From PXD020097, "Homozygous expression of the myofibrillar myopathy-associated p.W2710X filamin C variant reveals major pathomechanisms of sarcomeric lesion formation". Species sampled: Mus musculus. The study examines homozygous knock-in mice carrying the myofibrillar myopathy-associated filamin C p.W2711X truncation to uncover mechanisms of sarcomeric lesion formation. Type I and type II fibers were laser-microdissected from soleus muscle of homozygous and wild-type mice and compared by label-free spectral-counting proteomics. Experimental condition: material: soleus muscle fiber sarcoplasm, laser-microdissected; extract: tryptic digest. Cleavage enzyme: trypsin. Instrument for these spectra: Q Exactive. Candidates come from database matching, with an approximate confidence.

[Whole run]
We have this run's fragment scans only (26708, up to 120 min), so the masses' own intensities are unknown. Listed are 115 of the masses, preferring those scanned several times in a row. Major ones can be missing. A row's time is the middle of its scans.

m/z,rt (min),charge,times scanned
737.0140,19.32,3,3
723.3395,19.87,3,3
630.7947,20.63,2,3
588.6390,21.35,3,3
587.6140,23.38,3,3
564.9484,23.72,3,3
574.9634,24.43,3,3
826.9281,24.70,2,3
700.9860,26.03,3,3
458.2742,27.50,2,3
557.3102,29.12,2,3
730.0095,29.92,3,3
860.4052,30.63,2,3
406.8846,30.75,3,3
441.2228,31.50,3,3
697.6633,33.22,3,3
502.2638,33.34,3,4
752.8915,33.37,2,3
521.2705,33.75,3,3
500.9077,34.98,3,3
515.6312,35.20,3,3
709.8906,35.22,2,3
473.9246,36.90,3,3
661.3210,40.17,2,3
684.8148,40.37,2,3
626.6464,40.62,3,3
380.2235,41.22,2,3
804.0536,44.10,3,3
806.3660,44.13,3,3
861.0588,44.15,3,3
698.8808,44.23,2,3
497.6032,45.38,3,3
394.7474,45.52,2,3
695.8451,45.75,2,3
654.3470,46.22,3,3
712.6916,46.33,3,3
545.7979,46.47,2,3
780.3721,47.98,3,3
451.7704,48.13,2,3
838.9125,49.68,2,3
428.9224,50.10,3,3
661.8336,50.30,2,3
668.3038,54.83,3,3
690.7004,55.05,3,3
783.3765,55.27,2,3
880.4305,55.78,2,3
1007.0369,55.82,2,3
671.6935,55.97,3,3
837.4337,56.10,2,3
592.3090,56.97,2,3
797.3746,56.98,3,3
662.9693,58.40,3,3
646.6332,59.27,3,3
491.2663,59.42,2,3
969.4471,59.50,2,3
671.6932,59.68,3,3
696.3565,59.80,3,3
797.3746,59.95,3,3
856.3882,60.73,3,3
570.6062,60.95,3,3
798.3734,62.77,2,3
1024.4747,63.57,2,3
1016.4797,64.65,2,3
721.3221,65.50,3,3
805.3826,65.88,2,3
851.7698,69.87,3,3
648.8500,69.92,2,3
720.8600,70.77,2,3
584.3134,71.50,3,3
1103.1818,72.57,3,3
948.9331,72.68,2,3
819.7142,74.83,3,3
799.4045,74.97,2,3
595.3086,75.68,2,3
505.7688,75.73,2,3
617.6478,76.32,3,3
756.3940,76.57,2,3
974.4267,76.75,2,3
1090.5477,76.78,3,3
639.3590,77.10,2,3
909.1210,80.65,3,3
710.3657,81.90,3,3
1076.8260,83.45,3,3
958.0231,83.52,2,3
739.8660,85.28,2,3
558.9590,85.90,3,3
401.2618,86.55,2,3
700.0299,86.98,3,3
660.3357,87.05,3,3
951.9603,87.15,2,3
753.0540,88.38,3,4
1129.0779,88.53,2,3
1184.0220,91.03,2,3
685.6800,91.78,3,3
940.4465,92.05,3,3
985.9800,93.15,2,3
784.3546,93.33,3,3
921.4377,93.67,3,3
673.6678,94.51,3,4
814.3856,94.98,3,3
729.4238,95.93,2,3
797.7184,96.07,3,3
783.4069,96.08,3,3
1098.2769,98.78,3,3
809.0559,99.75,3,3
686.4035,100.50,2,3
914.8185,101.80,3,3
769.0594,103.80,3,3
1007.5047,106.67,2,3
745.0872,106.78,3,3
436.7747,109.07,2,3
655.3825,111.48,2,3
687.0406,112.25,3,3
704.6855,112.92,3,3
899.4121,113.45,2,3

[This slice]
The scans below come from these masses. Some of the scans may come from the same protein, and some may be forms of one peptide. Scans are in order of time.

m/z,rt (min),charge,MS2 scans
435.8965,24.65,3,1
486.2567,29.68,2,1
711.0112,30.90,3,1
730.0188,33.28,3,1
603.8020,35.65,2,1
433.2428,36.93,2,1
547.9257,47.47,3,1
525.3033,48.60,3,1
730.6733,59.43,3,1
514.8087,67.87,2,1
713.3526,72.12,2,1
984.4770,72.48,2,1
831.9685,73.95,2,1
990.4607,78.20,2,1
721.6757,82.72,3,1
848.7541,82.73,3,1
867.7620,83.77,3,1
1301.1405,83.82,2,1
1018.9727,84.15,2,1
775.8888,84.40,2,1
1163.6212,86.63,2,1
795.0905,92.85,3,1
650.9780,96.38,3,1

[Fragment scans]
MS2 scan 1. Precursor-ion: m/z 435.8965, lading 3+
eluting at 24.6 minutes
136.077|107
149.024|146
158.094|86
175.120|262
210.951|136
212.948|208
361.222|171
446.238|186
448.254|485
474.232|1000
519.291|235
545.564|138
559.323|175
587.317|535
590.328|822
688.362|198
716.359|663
Call: RTSELEAASSVR 0.99
From: Titin (Ttn, A2ASS6)
Annotated peaks:
474.232	b4
590.328	y6
716.359	b6
587.317	b5
448.254	y4
175.120	y1
519.291	y5
688.362	a6
446.238	a4
559.323	a5
361.222	y3
158.094	y1-NH3

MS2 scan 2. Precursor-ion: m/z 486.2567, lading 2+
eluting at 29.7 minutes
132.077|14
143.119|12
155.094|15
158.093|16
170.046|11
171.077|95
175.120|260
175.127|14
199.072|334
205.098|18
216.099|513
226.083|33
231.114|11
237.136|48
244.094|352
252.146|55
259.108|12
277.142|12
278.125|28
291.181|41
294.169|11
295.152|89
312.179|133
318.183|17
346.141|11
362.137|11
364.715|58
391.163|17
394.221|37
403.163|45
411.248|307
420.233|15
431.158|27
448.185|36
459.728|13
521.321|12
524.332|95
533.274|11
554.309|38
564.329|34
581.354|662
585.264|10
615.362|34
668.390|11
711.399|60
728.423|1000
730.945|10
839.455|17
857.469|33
Call: (cam)-GEFGIVHR 0.85; anything else 0.15
From: Titin (Ttn, A2ASS6)
Annotated peaks:
728.423	y6
581.354	y5
216.099	a2
244.094	b2
411.248	y3
175.120	y1
312.179	y2
524.332	y4
295.152	y2-NH3
711.399	y6-NH3
364.715	y6++
237.136	internal VH
291.181	y5++
394.221	y3-NH3
448.185	b4
564.329	y5-NH3
226.083	b2-H2O
857.469	y7
205.098	internal FG
839.455	y7-H2O
318.183	internal FGI
391.163	b3
158.093	y1-NH3
420.233	y7-H2O++
294.169	y2-H2O

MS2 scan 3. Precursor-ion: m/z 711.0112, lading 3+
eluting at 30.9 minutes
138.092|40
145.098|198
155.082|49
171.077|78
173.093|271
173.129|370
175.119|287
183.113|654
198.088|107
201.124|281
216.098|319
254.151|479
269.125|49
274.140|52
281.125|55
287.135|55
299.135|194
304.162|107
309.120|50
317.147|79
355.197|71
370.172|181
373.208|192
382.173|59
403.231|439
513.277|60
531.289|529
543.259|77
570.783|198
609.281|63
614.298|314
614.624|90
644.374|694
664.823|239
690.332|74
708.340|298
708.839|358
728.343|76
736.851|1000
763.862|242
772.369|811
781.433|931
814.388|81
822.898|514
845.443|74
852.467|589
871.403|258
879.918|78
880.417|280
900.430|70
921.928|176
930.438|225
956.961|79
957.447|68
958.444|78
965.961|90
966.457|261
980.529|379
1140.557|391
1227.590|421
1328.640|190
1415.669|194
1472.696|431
Call: VTATNTAGSTSC(cam)QAHLQVER 0.99
From: Titin (Ttn, A2ASS6)
Annotated peaks:
736.851	y13++
781.433	y6
772.369	y14++
644.374	y5
183.113	b2-H2O
852.467	y7
531.289	y4
822.898	y15++
254.151	b3-H2O
403.231	y3
1472.696	y13
1227.590	y10
1140.557	y9
980.529	y8
173.129	a2
708.839	y12++ 13C
216.098	internal TN
614.298	y10++
708.340	y12++
175.119	y1
201.124	b2
173.093	internal TA
871.403	y16-NH3++
763.862	y14-NH3++
664.823	y11++
930.438	y17++
570.783	y9++
145.098	internal TA-CO
1415.669	y12
299.135	internal TNT-H2O
373.208	b4
1328.640	y11
921.928	y17-NH3++
304.162	y2
198.088	internal TN-H2O
965.961	y18++
317.147	internal TNT
879.918	y16++
728.343	y13-NH3++
355.197	b4-H2O
957.447	y18-NH3++
513.277	y4-H2O
287.135	y2-NH3
274.140	internal TAT
155.082	internal TA-H2O

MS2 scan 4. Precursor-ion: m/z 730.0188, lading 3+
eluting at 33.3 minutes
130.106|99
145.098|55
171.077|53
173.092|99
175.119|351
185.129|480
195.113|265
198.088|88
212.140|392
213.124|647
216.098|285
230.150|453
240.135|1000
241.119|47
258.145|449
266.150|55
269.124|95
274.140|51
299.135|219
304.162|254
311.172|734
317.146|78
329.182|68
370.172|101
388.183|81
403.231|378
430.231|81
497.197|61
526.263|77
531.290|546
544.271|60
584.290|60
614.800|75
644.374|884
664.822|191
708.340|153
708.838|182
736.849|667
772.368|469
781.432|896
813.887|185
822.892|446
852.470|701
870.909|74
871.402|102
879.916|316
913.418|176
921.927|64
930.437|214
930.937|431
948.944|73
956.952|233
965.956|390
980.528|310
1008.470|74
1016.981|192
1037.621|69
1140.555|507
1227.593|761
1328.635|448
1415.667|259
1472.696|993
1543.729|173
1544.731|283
Relative to scan 3, this peptide measures about 57.02 Da heavier. The peaks in common include that scan's y12++, y13, y13++, y14++, y15++, y16++, y17++ and y18++. Moved by the same mass: that scan's b2 to 258.145, b4 to 430.231.
Call: (cam)-VTATNTAGSTSC(cam)QAHLQVER 0.65; anything else 0.35
From: Titin (Ttn, A2ASS6), if the peptide is right
Annotated peaks:
240.135	b2-H2O
1472.696	y13
781.432	y6
644.374	y5
1227.593	y10
311.172	b3-H2O
852.470	y7
736.849	y13++
531.290	y4
1140.555	y9
772.368	y14++
230.150	a2
258.145	b2
1328.635	y11
822.892	y15++
930.937	y17++ 13C
965.956	y18++
403.231	y3
175.119	y1
879.916	y16++
980.528	y8
216.098	internal TN
1544.731	y14 13C
1415.667	y12
304.162	y2
956.952	y18-H2O++
299.135	internal TNT-H2O
930.437	y17++
664.822	y11++
813.887	y15-H2O++
708.838	y12++ 13C
1543.729	y14
708.340	y12++
871.402	y16-NH3++
173.092	internal TA
198.088	internal TN-H2O
388.183	internal TATN
430.231	b4
317.146	internal TNT
526.263	b5-H2O
870.909	y16-H2O++
329.182	b3
921.927	y17-NH3++
544.271	b5
145.098	internal TA-CO
266.150	y4++
274.140	internal TAT

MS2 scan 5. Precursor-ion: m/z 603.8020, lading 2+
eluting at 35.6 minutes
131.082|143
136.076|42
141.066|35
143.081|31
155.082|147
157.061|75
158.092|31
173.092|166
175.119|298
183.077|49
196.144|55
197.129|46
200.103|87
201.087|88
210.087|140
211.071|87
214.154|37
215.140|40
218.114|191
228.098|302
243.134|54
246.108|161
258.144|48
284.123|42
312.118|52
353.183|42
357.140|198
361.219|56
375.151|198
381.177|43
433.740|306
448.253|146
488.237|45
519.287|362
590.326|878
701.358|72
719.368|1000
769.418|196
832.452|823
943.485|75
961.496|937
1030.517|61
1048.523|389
Against scan 1, the neutral mass is about 99.08 Da lighter. Recurring here: scan 1's y1, y3, y4, y5 and y6. Moved by the same mass: scan 1's b4 to 375.151 (b3 here), b5 to 488.237 (b4 here).
Call: (cam)-TSELEAASSVR 0.80; anything else 0.20
From: Titin (Ttn, A2ASS6), if the peptide is right
Annotated peaks:
719.368	y7
961.496	y9
590.326	y6
832.452	y8
1048.523	y10
519.287	y5
228.098	b2-H2O
175.119	y1
375.151	b3
357.140	b3-H2O
218.114	a2
173.092	internal EA-CO
246.108	b2
448.253	y4
131.082	a1
201.087	internal EA
943.485	y9-H2O
701.358	y7-H2O
1030.517	y10-H2O
361.219	y3
243.134	internal EL
183.077	internal EA-H2O
488.237	b4
215.140	internal EL-CO
143.081	internal AA
158.092	y1-NH3

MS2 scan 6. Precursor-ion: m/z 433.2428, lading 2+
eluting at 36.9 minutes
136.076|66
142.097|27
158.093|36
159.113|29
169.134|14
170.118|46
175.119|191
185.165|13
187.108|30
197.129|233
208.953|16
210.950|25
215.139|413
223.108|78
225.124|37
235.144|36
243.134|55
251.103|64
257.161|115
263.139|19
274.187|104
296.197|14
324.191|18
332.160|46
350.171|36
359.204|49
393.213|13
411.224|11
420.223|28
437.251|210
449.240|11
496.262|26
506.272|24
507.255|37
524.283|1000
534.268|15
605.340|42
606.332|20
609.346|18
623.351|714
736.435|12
Call: EIVSYVR 0.99
From: Titin (Ttn, A2ASS6) (or a close relative)
Annotated peaks:
524.283	y4
623.351	y5
215.139	a2
437.251	y3
175.119	y1
257.161	y2-NH3
274.187	y2
223.108	internal SY-CO
136.076	Y immonium
251.103	internal SY
243.134	b2
332.160	internal VSY-H2O
605.340	y5-H2O
507.255	y4-NH3
225.124	b2-H2O
158.093	y1-NH3
235.144	internal YV-CO
350.171	internal VSY
187.108	internal VS
159.113	internal VS-CO
420.223	y3-NH3
506.272	y4-H2O
263.139	internal YV
324.191	b3-H2O
736.435	y6
411.224	b4-H2O
449.240	internal VSYV

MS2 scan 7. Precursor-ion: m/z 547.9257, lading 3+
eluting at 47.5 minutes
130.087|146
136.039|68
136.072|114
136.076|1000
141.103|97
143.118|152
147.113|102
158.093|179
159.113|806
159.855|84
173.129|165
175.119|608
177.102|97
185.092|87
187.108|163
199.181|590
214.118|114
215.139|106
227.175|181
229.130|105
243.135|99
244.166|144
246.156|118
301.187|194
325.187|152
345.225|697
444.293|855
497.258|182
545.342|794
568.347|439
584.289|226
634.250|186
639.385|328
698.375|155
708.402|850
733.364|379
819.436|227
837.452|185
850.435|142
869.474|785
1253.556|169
Call: SVTTDDDAEYTVVAR 0.99
From: Titin (Ttn, A2ASS6)
Annotated peaks:
136.076	Y immonium
444.293	y4
708.402	y6
159.113	a2
545.342	y5
345.225	y3
175.119	y1
819.436	y7-H2O
837.452	y7
158.093	y1-NH3
1253.556	y11
187.108	b2
246.156	y2
229.130	y2-NH3

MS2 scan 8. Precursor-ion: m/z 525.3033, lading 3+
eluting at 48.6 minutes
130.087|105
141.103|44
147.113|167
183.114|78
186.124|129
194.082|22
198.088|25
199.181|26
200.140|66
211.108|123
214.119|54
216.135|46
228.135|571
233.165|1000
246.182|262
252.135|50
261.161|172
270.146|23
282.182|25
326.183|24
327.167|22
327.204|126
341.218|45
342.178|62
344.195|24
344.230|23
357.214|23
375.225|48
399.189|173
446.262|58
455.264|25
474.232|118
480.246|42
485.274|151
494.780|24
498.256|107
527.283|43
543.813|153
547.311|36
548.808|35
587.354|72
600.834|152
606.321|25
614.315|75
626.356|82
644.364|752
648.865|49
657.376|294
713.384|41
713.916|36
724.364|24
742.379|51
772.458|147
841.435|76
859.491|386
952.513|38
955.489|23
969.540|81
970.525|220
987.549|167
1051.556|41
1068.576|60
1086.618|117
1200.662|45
Call: FILNVQSKPTAEVK 0.99
From: Titin (Ttn, A2ASS6)
Annotated peaks:
233.165	a2
644.364	y6
228.135	internal LN
859.491	y8
657.376	y12++
246.182	y2
970.525	y9-NH3
399.189	internal PTAE
261.161	b2
147.113	y1
987.549	y9
543.813	y10++
600.834	y11++
485.274	y9-H2O++
772.458	y7
186.124	internal NV-CO
327.204	internal LNV
1086.618	y10
498.256	internal PTAEV
130.087	y1-NH3
626.356	y6-H2O
969.540	y9-H2O
587.354	b5
200.140	internal LN-CO
342.178	internal NVQ
446.262	y4
214.119	internal NV
252.135	internal PTA-H2O
648.865	y12-NH3++
375.225	y3
216.135	internal SK
341.218	internal ILN
1200.662	y11
713.916	y13++
547.311	y5
455.264	internal LNVQ
344.195	internal QSK
326.183	internal QSK-H2O
270.146	internal PTA
357.214	y3-H2O

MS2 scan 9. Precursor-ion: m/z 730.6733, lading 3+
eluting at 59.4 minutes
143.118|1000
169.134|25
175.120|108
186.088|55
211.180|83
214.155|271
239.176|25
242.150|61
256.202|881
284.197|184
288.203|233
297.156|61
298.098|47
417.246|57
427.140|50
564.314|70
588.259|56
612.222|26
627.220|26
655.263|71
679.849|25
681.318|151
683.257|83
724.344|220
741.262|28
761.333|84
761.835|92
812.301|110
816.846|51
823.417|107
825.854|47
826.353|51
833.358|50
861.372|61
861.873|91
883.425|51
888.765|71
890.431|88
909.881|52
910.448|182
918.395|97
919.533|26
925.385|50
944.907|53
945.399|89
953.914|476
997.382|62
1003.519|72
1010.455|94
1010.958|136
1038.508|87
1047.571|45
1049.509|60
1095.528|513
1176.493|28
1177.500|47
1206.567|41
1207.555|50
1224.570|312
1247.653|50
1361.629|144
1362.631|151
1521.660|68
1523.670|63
Call: (cam)-LLANAEC(cam)HEGQSVC(cam)FEIR 0.80; anything else 0.20
From: Titin (Ttn, A2ASS6), if the peptide is right
Annotated peaks:
143.118	a1
256.202	a2
1095.528	y9
953.914	y16++
1224.570	y10
288.203	y2
724.344	y5
284.197	b2
910.448	y7
1362.631	y11 13C
681.318	y11++
1361.629	y11
1010.958	y17++ 13C
175.120	y1
823.417	y6
918.395	y15++
1010.455	y17++
761.835	y12++ 13C
861.873	y14++ 13C
945.399	y16-NH3++
1038.508	y8
761.333	y12++
564.314	y4
1521.660	y12
861.372	y14++
417.246	y3
186.088	internal AN
944.907	y16-H2O++
909.881	y15-NH3++
816.846	y13-H2O++
826.353	y13++ 13C
427.140	internal EC(cam)H
298.098	internal C(cam)H
825.854	y13++
1206.567	y10-H2O

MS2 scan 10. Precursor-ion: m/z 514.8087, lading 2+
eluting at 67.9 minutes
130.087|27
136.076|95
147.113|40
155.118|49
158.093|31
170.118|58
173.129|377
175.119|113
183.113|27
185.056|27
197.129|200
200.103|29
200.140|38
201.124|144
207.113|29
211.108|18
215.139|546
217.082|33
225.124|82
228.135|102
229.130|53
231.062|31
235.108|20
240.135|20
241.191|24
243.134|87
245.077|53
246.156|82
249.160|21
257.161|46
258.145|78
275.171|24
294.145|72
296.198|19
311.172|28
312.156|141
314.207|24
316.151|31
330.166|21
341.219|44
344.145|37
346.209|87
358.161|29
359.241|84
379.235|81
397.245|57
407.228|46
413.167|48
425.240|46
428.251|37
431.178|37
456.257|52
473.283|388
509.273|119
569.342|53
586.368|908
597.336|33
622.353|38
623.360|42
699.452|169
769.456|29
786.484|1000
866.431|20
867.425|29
Call: EISILNIAR 0.99
From: Titin (Ttn, A2ASS6)
Annotated peaks:
786.484	y7
586.368	y5
215.139	a2
473.283	y4
699.452	y6
312.156	b3-H2O
175.119	y1
228.135	internal LN
243.134	b2
359.241	y3
225.124	b2-H2O
246.156	y2
569.342	y5-NH3
229.130	y2-NH3
456.257	y4-NH3
425.240	b4-H2O
341.219	internal ILN
200.140	internal LN-CO
428.251	internal SILN
158.093	y1-NH3
769.456	y7-NH3
314.207	internal ISI
330.166	b3
296.198	internal ISI-H2O
Apparently also in the isolation window: SIDDLEDELYAQK [z=3] - y1 147.113, b2 201.124, y2 275.171, b3 316.151, y3 346.209, b4 431.178, y4 509.273, y5 622.353, y7 866.431

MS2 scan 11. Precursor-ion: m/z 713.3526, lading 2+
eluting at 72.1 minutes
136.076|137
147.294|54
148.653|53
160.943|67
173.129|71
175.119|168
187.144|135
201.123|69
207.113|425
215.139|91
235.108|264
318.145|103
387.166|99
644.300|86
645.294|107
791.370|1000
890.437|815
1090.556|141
Call: SFTSLVFSN(-nh3)GVER 0.70; anything else 0.30
From: Titin (Ttn, A2ASS6), if the peptide is right
Annotated peaks:
791.370	y7
890.437	y8
207.113	a2
235.108	b2
175.119	y1
1090.556	y10
318.145	b3-H2O
644.300	y6
173.129	internal SL-CO
201.123	internal SL

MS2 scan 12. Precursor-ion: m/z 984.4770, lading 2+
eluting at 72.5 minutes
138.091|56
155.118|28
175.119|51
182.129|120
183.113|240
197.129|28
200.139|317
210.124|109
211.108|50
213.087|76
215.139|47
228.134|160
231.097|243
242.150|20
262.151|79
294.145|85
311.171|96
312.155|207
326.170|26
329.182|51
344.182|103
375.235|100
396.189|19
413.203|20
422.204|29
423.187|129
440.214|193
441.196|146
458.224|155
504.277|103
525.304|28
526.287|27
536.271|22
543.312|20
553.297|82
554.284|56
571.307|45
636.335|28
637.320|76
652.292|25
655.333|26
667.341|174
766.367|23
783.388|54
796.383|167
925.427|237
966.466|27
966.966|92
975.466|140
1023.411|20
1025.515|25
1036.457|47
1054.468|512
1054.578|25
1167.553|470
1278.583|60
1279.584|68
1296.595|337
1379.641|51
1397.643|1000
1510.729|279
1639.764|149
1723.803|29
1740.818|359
Call: QVTEITEIEEEYEISR 0.99
From: Titin (Ttn, A2ASS6)
Annotated peaks:
1397.643	y11
1054.468	y8
1167.553	y9
1740.818	y14
1296.595	y10
200.139	a2
1510.729	y12
231.097	internal TE
925.427	y7
312.155	b3-NH3
440.214	b4-H2O
667.341	y5
796.383	y6
228.134	b2
458.224	b4
1639.764	y13
441.196	b4-NH3
975.466	precursor-H2O++
210.124	b2-H2O
504.277	y4
344.182	internal TEI
375.235	y3
311.171	b3-H2O
553.297	b5-H2O
262.151	y2
213.087	internal TE-H2O
1279.584	y10-H2O 13C
1278.583	y10-H2O
554.284	b5-NH3
783.388	b7-H2O
329.182	b3
175.119	y1
1379.641	y11-H2O
211.108	b2-NH3
1036.457	y8-H2O
215.139	internal IT
571.307	b5
1723.803	y14-NH3
197.129	internal IT-H2O
655.333	b6-NH3
326.170	internal TEI-H2O
1025.515	b9-H2O
543.312	a5

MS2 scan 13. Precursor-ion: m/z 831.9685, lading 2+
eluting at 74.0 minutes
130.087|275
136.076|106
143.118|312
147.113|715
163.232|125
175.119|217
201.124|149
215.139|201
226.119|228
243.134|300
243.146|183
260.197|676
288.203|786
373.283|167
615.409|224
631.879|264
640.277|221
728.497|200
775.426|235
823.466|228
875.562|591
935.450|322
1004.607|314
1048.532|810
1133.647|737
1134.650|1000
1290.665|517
Call: LSSNKEEFILEILK 0.99
From: Titin (Ttn, A2ASS6)
Annotated peaks:
1134.650	y9 13C
1048.532	b9
1133.647	y9
147.113	y1
260.197	y2
875.562	y7
1290.665	b11
935.450	b8
1004.607	y8
243.134	internal LE
130.087	y1-NH3
775.426	y13++
823.466	precursor-NH3++
615.409	y5
215.139	internal LE-CO
728.497	y6
243.146	internal NK
373.283	y3
201.124	b2

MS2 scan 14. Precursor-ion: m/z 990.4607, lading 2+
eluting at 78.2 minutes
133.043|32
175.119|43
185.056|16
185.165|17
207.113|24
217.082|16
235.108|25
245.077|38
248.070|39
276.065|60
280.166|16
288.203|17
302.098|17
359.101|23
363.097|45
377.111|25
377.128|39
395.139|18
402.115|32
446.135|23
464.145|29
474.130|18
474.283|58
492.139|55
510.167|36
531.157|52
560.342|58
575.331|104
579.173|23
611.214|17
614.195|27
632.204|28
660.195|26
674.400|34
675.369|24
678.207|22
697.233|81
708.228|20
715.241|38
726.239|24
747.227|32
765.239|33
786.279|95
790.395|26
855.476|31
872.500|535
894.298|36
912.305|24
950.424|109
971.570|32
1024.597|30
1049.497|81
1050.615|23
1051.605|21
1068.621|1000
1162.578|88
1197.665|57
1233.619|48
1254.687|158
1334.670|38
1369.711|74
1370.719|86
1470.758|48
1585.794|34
Call: FSC(cam)DTDGEPVPTVTWLR 0.99
From: Titin (Ttn, A2ASS6)
Annotated peaks:
1068.621	y9
872.500	y7
1254.687	y11
575.331	y4
1370.719	y12 13C
1369.711	y12
276.065	internal C(cam)D
474.283	y3
1197.665	y10
492.139	internal C(cam)DTD
1470.758	y13
363.097	internal SC(cam)D
175.119	y1
248.070	internal SC(cam)
377.128	b3-H2O
510.167	b4
894.298	b8-H2O
674.400	y5
1585.794	y14
971.570	y8
133.043	C(cam) immonium
855.476	y7-NH3
464.145	internal SC(cam)DT
377.111	internal C(cam)DT
235.108	b2
726.239	b6
207.113	a2
912.305	b8
359.101	internal C(cam)DT-H2O
1050.615	y9-H2O
708.228	b6-H2O
395.139	b3
611.214	b5
288.203	y2
302.098	internal DGE
217.082	internal DT

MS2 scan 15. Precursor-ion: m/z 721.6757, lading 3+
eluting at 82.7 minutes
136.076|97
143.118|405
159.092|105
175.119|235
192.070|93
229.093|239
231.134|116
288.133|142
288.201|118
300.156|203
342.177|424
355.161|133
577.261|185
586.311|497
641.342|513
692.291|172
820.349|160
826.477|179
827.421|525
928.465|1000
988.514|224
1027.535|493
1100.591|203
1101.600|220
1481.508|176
Call: (cam)-IENYDQSTQVTWYFGVR 0.70; anything else 0.30
From: Titin (Ttn, A2ASS6), if the peptide is right
Annotated peaks:
928.465	y7
827.421	y6
641.342	y5
1027.535	y8
143.118	a1
175.119	y1
300.156	b2
577.261	b4
692.291	b5
820.349	b6
288.133	internal TW
159.092	W immonium
136.076	Y immonium

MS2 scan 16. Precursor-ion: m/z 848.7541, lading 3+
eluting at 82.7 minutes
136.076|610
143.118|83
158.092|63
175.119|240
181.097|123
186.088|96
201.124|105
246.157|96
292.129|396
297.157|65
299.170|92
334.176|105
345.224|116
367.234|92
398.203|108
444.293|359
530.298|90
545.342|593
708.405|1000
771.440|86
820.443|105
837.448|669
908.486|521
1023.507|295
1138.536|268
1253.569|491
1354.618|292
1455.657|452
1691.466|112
Relative to scan 7, this peptide measures about 902.49 Da heavier. The peaks in common include that scan's y1, y2, y3, y4, y5, y6, y7 and y11.
Call: GLYQLTINSVTTDDDAEYTVVAR 0.99
From: Titin (Ttn, A2ASS6)
Annotated peaks:
708.405	y6
837.448	y7
136.076	Y immonium
545.342	y5
908.486	y8
1253.569	y11
1455.657	y13
292.129	internal YQ
444.293	y4
1023.507	y9
1354.618	y12
1138.536	y10
175.119	y1
345.224	y3
201.124	internal VT
334.176	b3
246.157	y2
771.440	b7-H2O
143.118	a2
158.092	y1-NH3

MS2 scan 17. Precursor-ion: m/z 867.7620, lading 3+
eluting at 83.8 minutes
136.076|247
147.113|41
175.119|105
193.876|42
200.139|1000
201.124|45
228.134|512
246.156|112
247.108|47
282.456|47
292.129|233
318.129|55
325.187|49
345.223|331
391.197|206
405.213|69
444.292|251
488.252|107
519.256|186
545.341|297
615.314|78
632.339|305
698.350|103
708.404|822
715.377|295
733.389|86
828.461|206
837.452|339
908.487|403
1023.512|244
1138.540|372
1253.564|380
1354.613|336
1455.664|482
Compared with scan 16, the neutral mass is about 57.02 Da heavier. Shared peaks include scan 16's y6, y7, y8, y9, y10, y11, y12 and y13. Moved by the same mass: scan 16's b3 to 391.197.
Call: (cam)-GLYQLTINSVTTDDDAEYTVVAR 0.65; anything else 0.35
From: Titin (Ttn, A2ASS6), if the peptide is right
Annotated peaks:
200.139	a2
708.404	y6
228.134	b2
1455.664	y13
908.487	y8
1253.564	y11
1138.540	y10
837.452	y7
1354.613	y12
345.223	y3
632.339	b5
545.341	y5
715.377	b6-H2O
444.292	y4
136.076	Y immonium
1023.512	y9
292.129	internal YQ
391.197	b3
828.461	b7-H2O
519.256	b4
246.156	y2
175.119	y1
733.389	b6
615.314	b5-NH3
405.213	internal LYQ
318.129	internal TTD
201.124	internal VT

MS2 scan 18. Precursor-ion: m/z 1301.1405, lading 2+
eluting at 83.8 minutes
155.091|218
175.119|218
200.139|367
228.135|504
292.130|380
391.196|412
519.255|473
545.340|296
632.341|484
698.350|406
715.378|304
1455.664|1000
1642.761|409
Call: (cam)-GLYQLTINSVTTDDDAEYTVVAR 0.40; anything else 0.60
From: Titin (Ttn, A2ASS6), if the peptide is right
Annotated peaks:
1455.664	y13
228.135	b2
632.341	b5
519.255	b4
391.196	b3
292.130	internal YQ
200.139	a2
715.378	b6-H2O
545.340	y5
175.119	y1

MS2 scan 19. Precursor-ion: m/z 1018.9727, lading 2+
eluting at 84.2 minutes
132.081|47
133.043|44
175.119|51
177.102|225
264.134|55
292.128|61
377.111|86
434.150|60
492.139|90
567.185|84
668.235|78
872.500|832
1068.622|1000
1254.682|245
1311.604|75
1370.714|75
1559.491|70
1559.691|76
Call: (cam)-FSC(cam)DTDGEPVPTVTWLR 0.40; anything else 0.60
From: Titin (Ttn, A2ASS6), if the peptide is right
Annotated peaks:
1068.622	y9
872.500	y7
1254.682	y11
177.102	a1
492.139	internal C(cam)DTD
377.111	internal C(cam)DT
567.185	b4
668.235	b5
292.128	b2
434.150	b3-H2O
264.134	a2
175.119	y1
133.043	C(cam) immonium

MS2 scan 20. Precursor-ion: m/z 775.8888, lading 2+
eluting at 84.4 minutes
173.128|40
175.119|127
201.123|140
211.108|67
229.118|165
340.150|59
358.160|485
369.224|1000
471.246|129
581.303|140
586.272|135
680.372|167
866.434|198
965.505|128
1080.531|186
Call: (fo)-TVELDVADVPDPPR 0.85; anything else 0.15
From: Titin (Ttn, A2ASS6)
Annotated peaks:
369.224	y3
358.160	b3
866.434	y8
1080.531	y10
680.372	y6
229.118	b2
201.123	a2
581.303	y5
586.272	b5
471.246	b4
965.505	y9
175.119	y1
211.108	b2-H2O
340.150	b3-H2O

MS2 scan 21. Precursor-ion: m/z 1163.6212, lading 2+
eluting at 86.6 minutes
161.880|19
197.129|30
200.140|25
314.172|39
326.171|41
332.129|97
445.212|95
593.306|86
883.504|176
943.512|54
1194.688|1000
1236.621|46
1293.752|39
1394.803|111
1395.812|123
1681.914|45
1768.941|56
Call: MAEILSGTETVPLTPVAQEALR 0.90
From: Titin (Ttn, A2ASS6)
Annotated peaks:
1194.688	y11
883.504	y8
1395.812	y13 13C
1394.803	y13
332.129	b3
445.212	b4
1768.941	y17
1681.914	y16
1293.752	y12
314.172	internal AEI
197.129	internal VP

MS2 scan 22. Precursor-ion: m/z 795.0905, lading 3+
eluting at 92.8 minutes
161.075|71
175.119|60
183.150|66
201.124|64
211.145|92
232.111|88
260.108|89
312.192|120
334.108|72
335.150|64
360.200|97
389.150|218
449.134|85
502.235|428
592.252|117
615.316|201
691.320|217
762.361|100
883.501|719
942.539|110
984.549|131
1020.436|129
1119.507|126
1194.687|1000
Call: (cam)-MAEILSGTETVPLTPVAQEALR 0.40; anything else 0.60
From: Titin (Ttn, A2ASS6), if the peptide is right
Annotated peaks:
1194.687	y11
883.501	y8
502.235	b4
389.150	b3
615.316	b5
984.549	y9
312.192	internal PLT
211.145	internal PL
260.108	b2
232.111	a2
161.075	a1
183.150	internal PL-CO
201.124	internal LS
175.119	y1

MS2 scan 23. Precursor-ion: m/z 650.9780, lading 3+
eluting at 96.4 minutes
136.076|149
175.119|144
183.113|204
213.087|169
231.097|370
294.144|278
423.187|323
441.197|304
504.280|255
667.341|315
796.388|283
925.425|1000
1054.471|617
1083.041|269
Against scan 12, this peptide measures about 17.03 Da lighter. Recurring here: that scan's y1, y4, y5, y6, y7 and y8. Shifted by that mass: scan 12's b4 to 441.197.
Call: (pyro)-QVTEITEIEEEYEISR 0.90
From: Titin (Ttn, A2ASS6)
Annotated peaks:
925.425	y7
1054.471	y8
231.097	internal TE
423.187	b4-H2O
667.341	y5
441.197	b4
796.388	y6
294.144	b3-H2O
504.280	y4
183.113	a2
213.087	internal TE-H2O
136.076	Y immonium
175.119	y1

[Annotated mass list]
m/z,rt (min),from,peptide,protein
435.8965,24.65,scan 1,RTSELEAASSVR,Ttn
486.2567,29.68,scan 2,(cam)-GEFGIVHR,Ttn
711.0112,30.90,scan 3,VTATNTAGSTSC(cam)QAHLQVER,Ttn
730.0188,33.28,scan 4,(cam)-VTATNTAGSTSC(cam)QAHLQVER (uncertain),"Ttn, if the peptide is right"
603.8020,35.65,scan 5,(cam)-TSELEAASSVR (uncertain),"Ttn, if the peptide is right"
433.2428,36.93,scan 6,EIVSYVR,Ttn (or a close relative)
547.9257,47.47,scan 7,SVTTDDDAEYTVVAR,Ttn
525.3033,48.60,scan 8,FILNVQSKPTAEVK,Ttn
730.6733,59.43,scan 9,(cam)-LLANAEC(cam)HEGQSVC(cam)FEIR (uncertain),"Ttn, if the peptide is right"
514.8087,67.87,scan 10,EISILNIAR,Ttn
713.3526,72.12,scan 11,SFTSLVFSN(-nh3)GVER (uncertain),"Ttn, if the peptide is right"
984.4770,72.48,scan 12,QVTEITEIEEEYEISR,Ttn
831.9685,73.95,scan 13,LSSNKEEFILEILK,Ttn
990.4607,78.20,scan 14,FSC(cam)DTDGEPVPTVTWLR,Ttn
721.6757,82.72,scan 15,(cam)-IENYDQSTQVTWYFGVR (uncertain),"Ttn, if the peptide is right"
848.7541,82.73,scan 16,GLYQLTINSVTTDDDAEYTVVAR,Ttn
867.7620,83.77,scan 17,(cam)-GLYQLTINSVTTDDDAEYTVVAR (uncertain),"Ttn, if the peptide is right"
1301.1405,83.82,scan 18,(cam)-GLYQLTINSVTTDDDAEYTVVAR (only a guess),"Ttn, if the peptide is right"
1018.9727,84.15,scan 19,(cam)-FSC(cam)DTDGEPVPTVTWLR (only a guess),"Ttn, if the peptide is right"
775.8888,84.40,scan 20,(fo)-TVELDVADVPDPPR,Ttn
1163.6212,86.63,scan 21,MAEILSGTETVPLTPVAQEALR,Ttn
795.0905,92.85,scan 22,(cam)-MAEILSGTETVPLTPVAQEALR (only a guess),"Ttn, if the peptide is right"
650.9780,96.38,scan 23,(pyro)-QVTEITEIEEEYEISR,Ttn

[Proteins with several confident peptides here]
- Scans 1, 2, 3, 6, 7, 8, 10, 12, 13, 14, 16, 20, 21 and 23: 13 peptides of Titin (Ttn, A2ASS6). These scans cover residues 32902-32915, 33049-33056, 33084-33092, 33136-33142, 33534-33556, 33656-33675, 33703-33724, 34029-34044, 34182-34195, 34290-34301, 34369-34385 and 34689-34702 of its 35213 residues. 1 of the peptides could also come from a close relative. Scans 4, 5, 9, 11, 15, 17, 18, 19 and 22 may belong here too.